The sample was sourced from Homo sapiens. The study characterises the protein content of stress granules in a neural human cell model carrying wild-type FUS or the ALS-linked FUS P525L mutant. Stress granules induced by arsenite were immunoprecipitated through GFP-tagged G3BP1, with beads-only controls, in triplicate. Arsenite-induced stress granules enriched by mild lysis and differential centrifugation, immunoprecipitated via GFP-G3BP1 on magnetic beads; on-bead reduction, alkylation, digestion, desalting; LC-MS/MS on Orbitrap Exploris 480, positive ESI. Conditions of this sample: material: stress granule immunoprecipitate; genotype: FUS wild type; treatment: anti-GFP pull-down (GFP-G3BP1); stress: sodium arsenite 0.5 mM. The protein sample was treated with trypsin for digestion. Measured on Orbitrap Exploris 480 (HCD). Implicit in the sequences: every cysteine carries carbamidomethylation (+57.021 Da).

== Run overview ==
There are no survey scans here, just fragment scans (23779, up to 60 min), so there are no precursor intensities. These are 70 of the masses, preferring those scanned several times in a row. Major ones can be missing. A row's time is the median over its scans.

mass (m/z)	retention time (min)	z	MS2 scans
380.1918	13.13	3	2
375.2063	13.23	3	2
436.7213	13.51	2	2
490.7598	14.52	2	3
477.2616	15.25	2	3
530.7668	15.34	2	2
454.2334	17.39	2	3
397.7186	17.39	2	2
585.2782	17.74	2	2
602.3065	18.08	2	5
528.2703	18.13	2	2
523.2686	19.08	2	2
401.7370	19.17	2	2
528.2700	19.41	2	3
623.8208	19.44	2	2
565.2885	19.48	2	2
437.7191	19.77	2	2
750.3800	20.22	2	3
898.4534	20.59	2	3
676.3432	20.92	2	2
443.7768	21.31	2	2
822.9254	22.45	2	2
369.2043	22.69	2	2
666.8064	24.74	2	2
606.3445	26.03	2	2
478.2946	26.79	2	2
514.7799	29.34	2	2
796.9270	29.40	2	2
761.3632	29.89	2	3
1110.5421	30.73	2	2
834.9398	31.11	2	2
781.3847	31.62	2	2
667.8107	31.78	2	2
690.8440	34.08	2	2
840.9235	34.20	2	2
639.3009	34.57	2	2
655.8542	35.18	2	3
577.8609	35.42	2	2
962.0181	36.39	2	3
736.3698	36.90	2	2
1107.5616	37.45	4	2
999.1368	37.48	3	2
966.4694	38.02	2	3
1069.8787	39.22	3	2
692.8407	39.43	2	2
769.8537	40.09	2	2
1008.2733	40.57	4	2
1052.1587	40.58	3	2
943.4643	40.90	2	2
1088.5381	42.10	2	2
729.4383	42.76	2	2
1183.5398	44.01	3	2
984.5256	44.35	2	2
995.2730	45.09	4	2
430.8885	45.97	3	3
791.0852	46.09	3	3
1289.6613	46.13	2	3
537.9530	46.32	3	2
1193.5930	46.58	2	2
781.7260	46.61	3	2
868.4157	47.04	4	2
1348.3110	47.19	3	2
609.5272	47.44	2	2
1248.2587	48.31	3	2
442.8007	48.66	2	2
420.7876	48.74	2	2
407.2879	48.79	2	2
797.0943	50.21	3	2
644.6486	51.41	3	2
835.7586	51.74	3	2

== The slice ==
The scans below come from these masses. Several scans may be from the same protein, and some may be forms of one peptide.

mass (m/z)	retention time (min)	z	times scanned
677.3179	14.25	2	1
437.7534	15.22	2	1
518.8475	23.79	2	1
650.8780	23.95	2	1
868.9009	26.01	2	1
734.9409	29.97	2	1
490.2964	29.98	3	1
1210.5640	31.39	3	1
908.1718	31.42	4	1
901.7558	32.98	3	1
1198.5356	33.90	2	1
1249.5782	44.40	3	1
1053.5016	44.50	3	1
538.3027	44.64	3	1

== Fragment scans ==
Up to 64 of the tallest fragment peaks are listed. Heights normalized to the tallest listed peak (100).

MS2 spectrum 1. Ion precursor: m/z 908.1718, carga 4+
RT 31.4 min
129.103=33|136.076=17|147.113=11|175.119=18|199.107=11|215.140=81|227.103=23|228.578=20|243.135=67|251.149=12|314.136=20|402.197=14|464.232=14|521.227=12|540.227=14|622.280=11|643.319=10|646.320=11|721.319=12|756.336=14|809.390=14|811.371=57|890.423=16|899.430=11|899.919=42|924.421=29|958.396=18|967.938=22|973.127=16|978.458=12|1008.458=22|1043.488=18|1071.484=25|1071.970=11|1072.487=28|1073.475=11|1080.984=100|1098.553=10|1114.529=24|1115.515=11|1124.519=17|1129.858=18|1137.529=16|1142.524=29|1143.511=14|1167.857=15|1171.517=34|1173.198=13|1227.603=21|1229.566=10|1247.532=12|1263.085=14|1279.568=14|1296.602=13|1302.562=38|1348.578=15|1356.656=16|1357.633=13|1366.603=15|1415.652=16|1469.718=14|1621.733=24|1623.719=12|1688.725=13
Interpretation: IEEDNLTYQHLLPESPEPSASHALSDYETSEK, 99%
Matched peaks: 147.113 is y_1, 464.232 is y_4, 756.336 is y_6, 958.396 is y_8, 1071.484 is y_9, 1142.524 is y_10, 1279.568 is y_11, 1366.603 is y_12, 1621.733 is y_15, 811.371 is y_15^2, 924.421 is y_17^2, 967.938 is y_18^2, 1080.984 is y_20^2, 1137.529 is y_21^2, 1129.858 is y_30^3, 243.135 is b_2, 978.458 is b_8, 622.280 is b_10^2, 1356.656 is b_11, 1469.718 is b_12, 129.103 is y_1-H2O, 1124.519 is y_10-H2O, 1348.578 is y_12-H2O, 1071.970 is y_20-H2O^2, 1072.487 is y_20-NH3^2, 215.140 is a_2, 199.107 is internal PE-CO, 227.103 is internal PE, 251.149 is internal HL, 314.136 is internal PES, 540.227 is internal PESPE, 136.076 is immonium Y

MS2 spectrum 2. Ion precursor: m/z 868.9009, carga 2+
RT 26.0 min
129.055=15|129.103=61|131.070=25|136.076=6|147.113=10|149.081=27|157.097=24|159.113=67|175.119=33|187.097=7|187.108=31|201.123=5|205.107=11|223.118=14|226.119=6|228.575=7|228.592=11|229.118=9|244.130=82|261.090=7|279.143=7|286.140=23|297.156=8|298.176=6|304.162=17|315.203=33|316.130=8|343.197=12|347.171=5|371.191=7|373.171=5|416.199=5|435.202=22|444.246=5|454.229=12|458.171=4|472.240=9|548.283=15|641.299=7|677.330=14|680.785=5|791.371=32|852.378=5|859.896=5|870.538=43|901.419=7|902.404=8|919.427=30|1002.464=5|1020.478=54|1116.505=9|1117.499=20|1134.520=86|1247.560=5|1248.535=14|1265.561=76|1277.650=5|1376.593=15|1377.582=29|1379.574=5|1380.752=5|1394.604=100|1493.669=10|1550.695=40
Interpretation: SVGVEMNTQNELMER, 99%
Matched peaks: 175.119 is y_1, 304.162 is y_2, 435.202 is y_3, 548.283 is y_4, 677.330 is y_5, 791.371 is y_6, 919.427 is y_7, 1020.478 is y_8, 1134.520 is y_9, 1265.561 is y_10, 1394.604 is y_11, 1493.669 is y_12, 1550.695 is y_13, 187.108 is b_2, 244.130 is b_3, 343.197 is b_4, 472.240 is b_5, 901.419 is y_7-H2O, 902.404 is y_7-NH3, 1002.464 is y_8-H2O, 1116.505 is y_9-H2O, 1117.499 is y_9-NH3, 1247.560 is y_10-H2O, 1248.535 is y_10-NH3, 1376.593 is y_11-H2O, 1377.582 is y_11-NH3, 226.119 is b_3-H2O, 454.229 is b_5-H2O, 159.113 is a_2, 315.203 is a_4, 444.246 is a_5, 859.896 is p-H2O^2, 129.103 is internal VG-CO, 157.097 is internal VG, 201.123 is internal VE-CO, 229.118 is internal VE, 261.090 is internal EM, 286.140 is internal GVE

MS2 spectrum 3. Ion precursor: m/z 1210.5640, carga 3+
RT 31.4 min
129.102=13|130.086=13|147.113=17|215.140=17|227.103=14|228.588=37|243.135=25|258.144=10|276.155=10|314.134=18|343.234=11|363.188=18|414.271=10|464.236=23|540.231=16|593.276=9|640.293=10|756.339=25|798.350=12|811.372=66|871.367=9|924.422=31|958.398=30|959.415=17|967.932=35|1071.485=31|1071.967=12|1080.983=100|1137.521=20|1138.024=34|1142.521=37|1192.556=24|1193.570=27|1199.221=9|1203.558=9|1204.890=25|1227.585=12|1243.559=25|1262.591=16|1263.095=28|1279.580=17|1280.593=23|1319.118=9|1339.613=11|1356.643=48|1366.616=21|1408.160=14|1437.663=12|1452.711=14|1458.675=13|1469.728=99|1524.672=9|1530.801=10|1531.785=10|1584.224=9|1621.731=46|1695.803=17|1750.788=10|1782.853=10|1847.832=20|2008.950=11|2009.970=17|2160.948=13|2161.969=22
Same neutral mass as scan 1, at another charge and at about the same time. The peaks in common include that scan's y_11, y_12, y_15, y_15^2, y_17^2, y_18^2, y_20^2 and y_21^2.
Interpretation: IEEDNLTYQHLLPESPEPSASHALSDYETSEK, 99%
Matched peaks: 147.113 is y_1, 276.155 is y_2, 363.188 is y_3, 464.236 is y_4, 593.276 is y_5, 756.339 is y_6, 871.367 is y_7, 958.398 is y_8, 1071.485 is y_9, 1142.521 is y_10, 1279.580 is y_11, 640.293 is y_11^2, 1366.616 is y_12, 1437.663 is y_13, 1524.672 is y_14, 1621.731 is y_15, 811.372 is y_15^2, 1750.788 is y_16, 1847.832 is y_17, 924.422 is y_17^2, 967.932 is y_18^2, 2160.948 is y_20, 1080.983 is y_20^2, 1137.521 is y_21^2, 1262.591 is y_23^2, 1408.160 is y_25^2, 1458.675 is y_26^2, 243.135 is b_2, 1243.559 is b_10, 1356.643 is b_11, 1469.728 is b_12, 1695.803 is b_14, 1782.853 is b_15, 2008.950 is b_17, 129.102 is y_1-H2O, 130.086 is y_1-NH3, 258.144 is y_2-H2O, 959.415 is y_18-NH3^2, 1071.967 is y_20-H2O^2, 798.350 is b_7-NH3, 1339.613 is b_11-NH3, 1452.711 is b_12-NH3, 215.140 is a_2, 1204.890 is p-NH3^3, 227.103 is internal PE, 314.134 is internal PES, 540.231 is internal PESPE, 1138.024 is y_21^2 isotope, 1263.095 is y_23^2 isotope, 1280.593 is y_11 isotope, 2009.970 is b_17 isotope, 2161.969 is y_20 isotope

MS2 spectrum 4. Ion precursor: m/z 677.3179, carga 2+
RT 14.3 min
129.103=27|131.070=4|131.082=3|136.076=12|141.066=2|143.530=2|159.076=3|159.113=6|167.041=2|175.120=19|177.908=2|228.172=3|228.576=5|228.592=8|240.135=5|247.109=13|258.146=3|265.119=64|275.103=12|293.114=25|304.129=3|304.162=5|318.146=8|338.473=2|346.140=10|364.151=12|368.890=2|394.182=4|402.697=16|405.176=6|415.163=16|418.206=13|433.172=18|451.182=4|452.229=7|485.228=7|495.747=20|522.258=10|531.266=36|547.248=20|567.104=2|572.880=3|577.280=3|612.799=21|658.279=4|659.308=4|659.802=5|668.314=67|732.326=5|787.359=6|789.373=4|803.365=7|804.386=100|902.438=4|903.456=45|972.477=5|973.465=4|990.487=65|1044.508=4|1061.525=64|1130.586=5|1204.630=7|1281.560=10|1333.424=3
Interpretation: EYASVKEENER, 99%
Matched peaks: 175.120 is y_1, 304.162 is y_2, 418.206 is y_3, 547.248 is y_4, 804.386 is y_6, 402.697 is y_6^2, 903.456 is y_7, 452.229 is y_7^2, 990.487 is y_8, 495.747 is y_8^2, 1061.525 is y_9, 531.266 is y_9^2, 612.799 is y_10^2, 293.114 is b_2, 364.151 is b_3, 451.182 is b_4, 658.279 is y_5-H2O, 787.359 is y_6-NH3, 394.182 is y_6-NH3^2, 972.477 is y_8-H2O, 973.465 is y_8-NH3, 522.258 is y_9-H2O^2, 275.103 is b_2-H2O, 346.140 is b_3-H2O, 433.172 is b_4-H2O, 789.373 is b_7-H2O, 265.119 is a_2, 668.314 is p-H2O^2, 131.082 is internal AS-CO, 141.066 is internal AS-H2O, 159.076 is internal AS, 228.172 is internal VK, 240.135 is internal KE-H2O, 258.146 is internal KE, 136.076 is immonium Y

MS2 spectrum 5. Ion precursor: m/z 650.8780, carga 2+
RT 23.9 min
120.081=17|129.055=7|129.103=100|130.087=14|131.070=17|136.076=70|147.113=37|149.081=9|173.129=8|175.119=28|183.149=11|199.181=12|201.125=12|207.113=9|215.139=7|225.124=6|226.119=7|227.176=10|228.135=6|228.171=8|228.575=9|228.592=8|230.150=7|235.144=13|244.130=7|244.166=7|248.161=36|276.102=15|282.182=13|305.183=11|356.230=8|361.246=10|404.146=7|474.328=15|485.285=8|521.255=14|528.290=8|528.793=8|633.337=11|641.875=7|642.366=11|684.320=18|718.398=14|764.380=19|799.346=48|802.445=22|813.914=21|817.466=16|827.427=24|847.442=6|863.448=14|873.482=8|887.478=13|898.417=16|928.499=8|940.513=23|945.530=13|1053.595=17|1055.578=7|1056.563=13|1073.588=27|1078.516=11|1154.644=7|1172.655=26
Interpretation: KVQQVEDLLTK, 99%
Matched peaks: 147.113 is y_1, 248.161 is y_2, 361.246 is y_3, 474.328 is y_4, 718.398 is y_6, 817.466 is y_7, 945.530 is y_8, 1073.588 is y_9, 1172.655 is y_10, 228.171 is b_2, 356.230 is b_3, 827.427 is b_7, 940.513 is b_8, 1053.595 is b_9, 1154.644 is b_10, 129.103 is y_1-H2O, 130.087 is y_1-NH3, 230.150 is y_2-H2O, 928.499 is y_8-NH3, 1055.578 is y_9-H2O, 1056.563 is y_9-NH3, 528.290 is y_9-H2O^2, 641.875 is p-H2O^2, 642.366 is p-NH3^2, 528.793 is y_9-H2O^2 isotope

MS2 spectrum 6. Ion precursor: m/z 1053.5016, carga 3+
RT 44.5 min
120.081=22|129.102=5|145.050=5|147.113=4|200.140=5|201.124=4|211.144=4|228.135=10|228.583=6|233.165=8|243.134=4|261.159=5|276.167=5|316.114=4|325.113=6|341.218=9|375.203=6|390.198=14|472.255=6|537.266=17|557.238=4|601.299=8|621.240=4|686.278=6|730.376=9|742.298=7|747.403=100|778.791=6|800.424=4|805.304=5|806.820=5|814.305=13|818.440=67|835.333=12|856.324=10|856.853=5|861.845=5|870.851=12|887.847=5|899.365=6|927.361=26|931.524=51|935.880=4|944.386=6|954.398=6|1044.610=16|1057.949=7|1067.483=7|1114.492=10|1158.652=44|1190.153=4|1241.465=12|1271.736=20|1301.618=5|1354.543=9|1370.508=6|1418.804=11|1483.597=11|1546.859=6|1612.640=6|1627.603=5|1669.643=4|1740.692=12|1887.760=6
Interpretation: ISDCDGAHAPGCLEEGAFINLLAPLFNEK, 99%
Matched peaks: 147.113 is y_1, 390.198 is y_3, 537.266 is y_4, 747.403 is y_6, 818.440 is y_7, 931.524 is y_8, 1044.610 is y_9, 1158.652 is y_10, 1271.736 is y_11, 1418.804 is y_12, 1546.859 is y_14, 201.124 is b_2, 856.324 is b_8, 927.361 is b_9, 1241.465 is b_12, 621.240 is b_12^2, 1354.543 is b_13, 1483.597 is b_14, 742.298 is b_14^2, 1612.640 is b_15, 806.820 is b_15^2, 835.333 is b_16^2, 1740.692 is b_17, 870.851 is b_17^2, 1887.760 is b_18, 944.386 is b_18^2, 1057.949 is b_20^2, 1114.492 is b_21^2, 129.102 is y_1-H2O, 730.376 is y_6-NH3, 800.424 is y_7-H2O, 861.845 is b_17-H2O^2, 899.365 is a_9, 200.140 is internal IN-CO, 211.144 is internal PL, 228.135 is internal IN, 233.165 is internal FI-CO, 243.134 is internal LE, 261.159 is internal FI, 316.114 is internal EEG, 341.218 is internal INL, 375.203 is internal FIN, 472.255 is internal PLFN, 557.238 is internal PGCLE, 601.299 is internal PLFNE, 686.278 is internal PGCLEE, 120.081 is immonium F

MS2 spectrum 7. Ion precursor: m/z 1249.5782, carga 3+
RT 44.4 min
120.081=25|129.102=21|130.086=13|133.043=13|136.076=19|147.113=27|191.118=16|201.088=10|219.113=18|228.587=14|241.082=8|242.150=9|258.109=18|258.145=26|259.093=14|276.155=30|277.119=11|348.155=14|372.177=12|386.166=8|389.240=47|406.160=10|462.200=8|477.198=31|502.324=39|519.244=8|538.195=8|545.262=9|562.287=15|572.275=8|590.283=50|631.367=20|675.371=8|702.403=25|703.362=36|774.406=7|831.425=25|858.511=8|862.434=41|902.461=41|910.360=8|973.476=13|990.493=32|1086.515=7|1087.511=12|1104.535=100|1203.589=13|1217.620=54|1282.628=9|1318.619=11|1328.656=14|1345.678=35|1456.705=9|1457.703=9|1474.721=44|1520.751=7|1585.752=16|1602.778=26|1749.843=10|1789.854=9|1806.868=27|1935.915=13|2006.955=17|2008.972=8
Interpretation: AFEELLQASDVDYCVAEGFQEQLNQCAELLEK, 99%
Matched peaks: 147.113 is y_1, 276.155 is y_2, 389.240 is y_3, 502.324 is y_4, 631.367 is y_5, 702.403 is y_6, 862.434 is y_7, 990.493 is y_8, 1217.620 is y_10, 1345.678 is y_11, 1474.721 is y_12, 1602.778 is y_13, 1749.843 is y_14, 1806.868 is y_15, 1935.915 is y_16, 2006.955 is y_17, 219.113 is b_2, 348.155 is b_3, 477.198 is b_4, 590.283 is b_5, 703.362 is b_6, 831.425 is b_7, 902.461 is b_8, 1203.589 is b_11, 1318.619 is b_12, 129.102 is y_1-H2O, 130.086 is y_1-NH3, 258.145 is y_2-H2O, 1328.656 is y_11-NH3, 1456.705 is y_12-H2O, 1457.703 is y_12-NH3, 1585.752 is y_13-NH3, 1789.854 is y_15-NH3, 572.275 is b_5-H2O, 1086.515 is b_10-H2O, 191.118 is a_2, 562.287 is a_5, 675.371 is a_6, 201.088 is internal AE, 241.082 is internal EE-H2O, 242.150 is internal LQ, 258.109 is internal QE, 259.093 is internal EE, 277.119 is internal FE, 372.177 is internal EEL, 386.166 is internal QEQ, 406.160 is internal FEE, 462.200 is internal EGFQ, 519.244 is internal FEEL, 538.195 is internal VDYC, 120.081 is immonium F, 133.043 is immonium C(cam), 136.076 is immonium Y

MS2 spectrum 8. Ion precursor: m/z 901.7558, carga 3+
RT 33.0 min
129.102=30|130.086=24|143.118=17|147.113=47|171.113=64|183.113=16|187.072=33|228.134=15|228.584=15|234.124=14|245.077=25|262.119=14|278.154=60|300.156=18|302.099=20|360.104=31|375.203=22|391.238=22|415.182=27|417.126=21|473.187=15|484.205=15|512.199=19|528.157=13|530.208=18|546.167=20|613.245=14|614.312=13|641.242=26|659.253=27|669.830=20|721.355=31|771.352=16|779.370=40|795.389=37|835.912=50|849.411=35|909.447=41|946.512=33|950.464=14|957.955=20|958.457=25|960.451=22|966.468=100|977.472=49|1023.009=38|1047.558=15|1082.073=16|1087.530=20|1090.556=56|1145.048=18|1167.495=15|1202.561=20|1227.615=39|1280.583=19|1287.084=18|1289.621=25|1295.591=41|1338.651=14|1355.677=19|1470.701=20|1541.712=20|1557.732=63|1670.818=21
Interpretation: IGEDDEINFLSDQHLQQSNEIMK, 99%
Matched peaks: 147.113 is y_1, 278.154 is y_2, 391.238 is y_3, 721.355 is y_6, 849.411 is y_7, 977.472 is y_8, 1090.556 is y_9, 1227.615 is y_10, 614.312 is y_10^2, 1355.677 is y_11, 1470.701 is y_12, 1557.732 is y_13, 779.370 is y_13^2, 1670.818 is y_14, 835.912 is y_14^2, 909.447 is y_15^2, 966.468 is y_16^2, 1023.009 is y_17^2, 1087.530 is y_18^2, 1145.048 is y_19^2, 1202.561 is y_20^2, 1295.591 is y_22^2, 171.113 is b_2, 300.156 is b_3, 415.182 is b_4, 530.208 is b_5, 659.253 is b_6, 129.102 is y_1-H2O, 130.086 is y_1-NH3, 960.451 is y_8-NH3, 1338.651 is y_11-NH3, 669.830 is y_11-NH3^2, 957.955 is y_16-NH3^2, 1287.084 is y_22-NH3^2, 512.199 is b_5-H2O, 641.242 is b_6-H2O, 143.118 is a_2, 187.072 is internal GE, 228.134 is internal IN, 234.124 is internal NF-CO, 245.077 is internal ED, 262.119 is internal NF, 302.099 is internal GED, 360.104 is internal EDD, 375.203 is internal INF, 417.126 is internal GEDD, 473.187 is internal DDEI, 958.457 is y_16-NH3^2 isotope

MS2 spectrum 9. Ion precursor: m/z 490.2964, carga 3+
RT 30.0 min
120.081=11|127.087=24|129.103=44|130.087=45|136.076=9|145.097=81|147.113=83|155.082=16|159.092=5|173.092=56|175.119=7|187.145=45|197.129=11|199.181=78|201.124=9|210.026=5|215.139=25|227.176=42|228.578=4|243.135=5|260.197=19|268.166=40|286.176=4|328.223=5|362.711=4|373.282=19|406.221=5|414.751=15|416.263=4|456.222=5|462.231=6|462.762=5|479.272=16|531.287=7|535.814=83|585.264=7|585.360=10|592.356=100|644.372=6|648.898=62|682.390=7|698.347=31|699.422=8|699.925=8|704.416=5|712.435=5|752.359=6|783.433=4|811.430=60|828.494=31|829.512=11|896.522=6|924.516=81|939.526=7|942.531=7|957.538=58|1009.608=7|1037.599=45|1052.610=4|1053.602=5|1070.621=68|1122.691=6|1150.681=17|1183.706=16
Interpretation: ATLLLESRPDLLK, 99%
Matched peaks: 147.113 is y_1, 260.197 is y_2, 373.282 is y_3, 187.145 is y_3^2, 585.360 is y_5, 828.494 is y_7, 414.751 is y_7^2, 957.538 is y_8, 479.272 is y_8^2, 1070.621 is y_9, 535.814 is y_9^2, 1183.706 is y_10, 592.356 is y_10^2, 648.898 is y_11^2, 699.422 is y_12^2, 173.092 is b_2, 286.176 is b_3, 129.103 is y_1-H2O, 130.087 is y_1-NH3, 939.526 is y_8-H2O, 1052.610 is y_9-H2O, 1053.602 is y_9-NH3, 155.082 is b_2-H2O, 268.166 is b_3-H2O, 145.097 is a_2, 197.129 is internal TL-H2O, 199.181 is internal LL-CO, 215.139 is internal TL, 227.176 is internal LL, 243.135 is internal LE, 328.223 is internal TLL, 456.222 is internal SRPD, 699.925 is y_12^2 isotope

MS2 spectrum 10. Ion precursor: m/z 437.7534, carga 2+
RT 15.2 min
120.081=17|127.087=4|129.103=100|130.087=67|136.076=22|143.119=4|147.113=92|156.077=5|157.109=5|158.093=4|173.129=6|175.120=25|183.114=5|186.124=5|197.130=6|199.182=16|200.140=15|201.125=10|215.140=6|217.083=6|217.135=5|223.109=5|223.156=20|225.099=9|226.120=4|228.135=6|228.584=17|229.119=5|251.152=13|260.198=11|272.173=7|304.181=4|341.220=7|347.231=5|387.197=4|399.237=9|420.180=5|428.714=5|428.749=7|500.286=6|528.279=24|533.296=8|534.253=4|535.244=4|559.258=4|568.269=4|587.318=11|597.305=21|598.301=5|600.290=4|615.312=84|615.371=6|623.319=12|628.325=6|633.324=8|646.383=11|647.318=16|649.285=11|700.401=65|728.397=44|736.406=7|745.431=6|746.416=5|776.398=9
Interpretation: RLEESIK, 95%
Matched peaks: 147.113 is y_1, 260.198 is y_2, 347.231 is y_3, 399.237 is b_3, 528.279 is b_4, 615.312 is b_5, 728.397 is b_6, 129.103 is y_1-H2O, 130.087 is y_1-NH3, 597.305 is b_5-H2O, 500.286 is a_4, 587.318 is a_5, 700.401 is a_6, 428.749 is p-H2O^2, 173.129 is internal SI-CO, 183.114 is internal SI-H2O, 201.125 is internal SI, 217.083 is internal ES

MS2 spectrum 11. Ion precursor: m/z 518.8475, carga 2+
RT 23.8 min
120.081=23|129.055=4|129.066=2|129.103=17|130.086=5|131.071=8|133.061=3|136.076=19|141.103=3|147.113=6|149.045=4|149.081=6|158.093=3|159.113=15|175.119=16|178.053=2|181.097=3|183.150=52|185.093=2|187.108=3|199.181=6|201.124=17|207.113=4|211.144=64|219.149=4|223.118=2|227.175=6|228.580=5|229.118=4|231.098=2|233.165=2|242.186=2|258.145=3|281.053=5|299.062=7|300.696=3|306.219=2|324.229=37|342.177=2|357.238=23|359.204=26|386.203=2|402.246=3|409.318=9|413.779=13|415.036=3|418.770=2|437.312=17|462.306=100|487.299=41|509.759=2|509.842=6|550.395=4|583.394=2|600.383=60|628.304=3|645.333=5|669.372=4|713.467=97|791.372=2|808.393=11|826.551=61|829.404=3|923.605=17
Interpretation: LPILIKPSR, 99%
Matched peaks: 175.119 is y_1, 359.204 is y_3, 487.299 is y_4, 600.383 is y_5, 300.696 is y_5^2, 713.467 is y_6, 357.238 is y_6^2, 826.551 is y_7, 413.779 is y_7^2, 923.605 is y_8, 462.306 is y_8^2, 211.144 is b_2, 324.229 is b_3, 437.312 is b_4, 550.395 is b_5, 158.093 is y_1-NH3, 342.177 is y_3-NH3, 306.219 is b_3-H2O, 183.150 is a_2, 409.318 is a_4, 509.842 is p-H2O^2, 185.093 is internal PS, 199.181 is internal IL-CO, 227.175 is internal IL, 242.186 is internal IK

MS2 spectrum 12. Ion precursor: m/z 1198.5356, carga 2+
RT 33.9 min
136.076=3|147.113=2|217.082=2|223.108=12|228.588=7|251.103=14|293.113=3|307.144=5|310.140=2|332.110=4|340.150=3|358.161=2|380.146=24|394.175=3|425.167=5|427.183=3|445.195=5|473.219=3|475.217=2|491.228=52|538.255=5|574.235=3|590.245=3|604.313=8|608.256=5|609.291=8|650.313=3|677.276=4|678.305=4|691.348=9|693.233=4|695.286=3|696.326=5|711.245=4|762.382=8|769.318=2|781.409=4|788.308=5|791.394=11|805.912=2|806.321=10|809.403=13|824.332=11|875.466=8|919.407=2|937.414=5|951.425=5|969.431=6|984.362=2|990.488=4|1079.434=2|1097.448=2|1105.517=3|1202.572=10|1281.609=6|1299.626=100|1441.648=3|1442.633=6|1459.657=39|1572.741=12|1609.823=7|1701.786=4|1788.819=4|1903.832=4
Interpretation: SYEIDSEICPPDDLASLPSCK, 99%
Matched peaks: 147.113 is y_1, 307.144 is y_2, 394.175 is y_3, 491.228 is y_4, 604.313 is y_5, 691.348 is y_6, 762.382 is y_7, 875.466 is y_8, 990.488 is y_9, 1105.517 is y_10, 1202.572 is y_11, 1299.626 is y_12, 650.313 is y_12^2, 1459.657 is y_13, 1572.741 is y_14, 1701.786 is y_15, 1788.819 is y_16, 1903.832 is y_17, 251.103 is b_2, 380.146 is b_3, 608.256 is b_5, 695.286 is b_6, 824.332 is b_7, 937.414 is b_8, 1097.448 is b_9, 473.219 is y_4-H2O, 1281.609 is y_12-H2O, 1441.648 is y_13-H2O, 1442.633 is y_13-NH3, 475.217 is b_4-H2O, 590.245 is b_5-H2O, 677.276 is b_6-H2O, 806.321 is b_7-H2O, 919.407 is b_8-H2O, 1079.434 is b_9-H2O, 223.108 is a_2, 217.082 is internal SE, 293.113 is internal YE, 310.140 is internal PPD, 332.110 is internal DSE, 340.150 is internal EID-H2O, 358.161 is internal EID, 425.167 is internal PPDD, 445.195 is internal EIDS, 538.255 is internal PPDDL, 609.291 is internal PPDDLA, 136.076 is immonium Y

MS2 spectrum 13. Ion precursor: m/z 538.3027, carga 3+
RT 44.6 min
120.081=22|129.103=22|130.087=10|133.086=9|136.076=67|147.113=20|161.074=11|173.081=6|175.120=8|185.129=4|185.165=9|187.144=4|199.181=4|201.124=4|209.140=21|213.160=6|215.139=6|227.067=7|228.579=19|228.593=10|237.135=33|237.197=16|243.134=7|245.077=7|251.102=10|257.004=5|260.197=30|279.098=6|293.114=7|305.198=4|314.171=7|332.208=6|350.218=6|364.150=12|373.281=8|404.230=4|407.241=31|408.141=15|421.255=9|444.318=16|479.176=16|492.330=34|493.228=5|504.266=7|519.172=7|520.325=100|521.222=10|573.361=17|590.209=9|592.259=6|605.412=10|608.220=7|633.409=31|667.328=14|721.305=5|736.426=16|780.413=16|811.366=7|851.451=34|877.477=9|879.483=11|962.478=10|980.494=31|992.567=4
Interpretation: HVLGLIEDYEALLK, 99%
Matched peaks: 147.113 is y_1, 260.197 is y_2, 373.281 is y_3, 187.144 is y_3^2, 444.318 is y_4, 573.361 is y_5, 736.426 is y_6, 851.451 is y_7, 980.494 is y_8, 237.135 is b_2, 350.218 is b_3, 407.241 is b_4, 520.325 is b_5, 633.409 is b_6, 877.477 is b_8, 129.103 is y_1-H2O, 130.087 is y_1-NH3, 962.478 is y_8-H2O, 332.208 is b_3-H2O, 209.140 is a_2, 492.330 is a_5, 605.412 is a_6, 185.129 is internal AL, 185.165 is internal VL-CO, 213.160 is internal VL, 215.139 is internal IE-CO, 227.067 is internal ED-H2O, 243.134 is internal IE, 245.077 is internal ED, 251.102 is internal DY-CO, 279.098 is internal DY, 293.114 is internal YE, 314.171 is internal EAL, 364.150 is internal YEA, 408.141 is internal EDY, 479.176 is internal DYEA, 521.222 is internal IEDY, 136.076 is immonium Y

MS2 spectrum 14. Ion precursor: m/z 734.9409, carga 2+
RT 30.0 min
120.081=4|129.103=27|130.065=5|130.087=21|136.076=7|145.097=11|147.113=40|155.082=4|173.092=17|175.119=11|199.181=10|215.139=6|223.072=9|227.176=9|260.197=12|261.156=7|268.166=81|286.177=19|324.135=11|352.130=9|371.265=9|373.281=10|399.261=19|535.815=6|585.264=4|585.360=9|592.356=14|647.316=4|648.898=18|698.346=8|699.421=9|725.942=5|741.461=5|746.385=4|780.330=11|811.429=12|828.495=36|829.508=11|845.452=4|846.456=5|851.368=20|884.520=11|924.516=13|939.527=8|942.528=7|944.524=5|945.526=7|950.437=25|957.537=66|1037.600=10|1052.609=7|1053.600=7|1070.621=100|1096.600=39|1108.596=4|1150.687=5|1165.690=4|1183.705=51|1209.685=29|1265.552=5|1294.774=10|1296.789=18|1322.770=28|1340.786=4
Same neutral mass as scan 9, in a different charge state and at about the same time. Shared peaks include scan 9's y_7, y_8, y_9, y_9^2, y_10, y_10^2, y_11^2 and y_12^2.
Interpretation: ATLLLESRPDLLK, 99%
Matched peaks: 147.113 is y_1, 260.197 is y_2, 373.281 is y_3, 585.360 is y_5, 741.461 is y_6, 828.495 is y_7, 957.537 is y_8, 1070.621 is y_9, 535.815 is y_9^2, 1183.705 is y_10, 592.356 is y_10^2, 1296.789 is y_11, 648.898 is y_11^2, 699.421 is y_12^2, 173.092 is b_2, 286.177 is b_3, 399.261 is b_4, 884.520 is b_8, 1096.600 is b_10, 1209.685 is b_11, 1322.770 is b_12, 129.103 is y_1-H2O, 130.087 is y_1-NH3, 939.527 is y_8-H2O, 1052.609 is y_9-H2O, 1053.600 is y_9-NH3, 1165.690 is y_10-H2O, 155.082 is b_2-H2O, 268.166 is b_3-H2O, 145.097 is a_2, 371.265 is a_4, 1294.774 is a_12, 725.942 is p-H2O^2, 199.181 is internal LL-CO, 215.139 is internal TL, 227.176 is internal LL

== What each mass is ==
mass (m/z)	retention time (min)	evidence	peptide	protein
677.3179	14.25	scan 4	EYASVKEENER	CDK5RAP2
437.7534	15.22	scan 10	RLEESIK	CDK5RAP2
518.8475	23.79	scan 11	LPILIKPSR	CDK5RAP2
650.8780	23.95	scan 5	KVQQVEDLLTK	CDK5RAP2
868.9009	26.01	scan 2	SVGVEMNTQNELMER	CDK5RAP2
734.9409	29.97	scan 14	ATLLLESRPDLLK	CDK5RAP2
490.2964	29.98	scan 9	ATLLLESRPDLLK	CDK5RAP2
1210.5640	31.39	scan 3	IEEDNLTYQHLLPESPEPSASHALSDYETSEK	CDK5RAP2
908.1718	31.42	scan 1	IEEDNLTYQHLLPESPEPSASHALSDYETSEK	CDK5RAP2
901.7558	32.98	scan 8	IGEDDEINFLSDQHLQQSNEIMK	CDK5RAP2
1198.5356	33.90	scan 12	SYEIDSEICPPDDLASLPSCK	CDK5RAP2
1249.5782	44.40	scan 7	AFEELLQASDVDYCVAEGFQEQLNQCAELLEK	CDK5RAP2
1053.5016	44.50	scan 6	ISDCDGAHAPGCLEEGAFINLLAPLFNEK	CDK5RAP2
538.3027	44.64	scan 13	HVLGLIEDYEALLK	CDK5RAP2

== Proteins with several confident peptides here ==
- Scans 1, 2, 3, 4, 5, 6, 7, 8, 9, 10, 11, 12, 13 and 14: 12 peptides of CDK5 regulatory subunit-associated protein 2 (CDK5RAP2, Q96SN8). These scans cover residues 152-162, 715-737, 756-797, 938-946, 1046-1066, 1280-1311, 1321-1367, 1408-1414, 1497-1507 and 1726-1739 of its 1893 residues.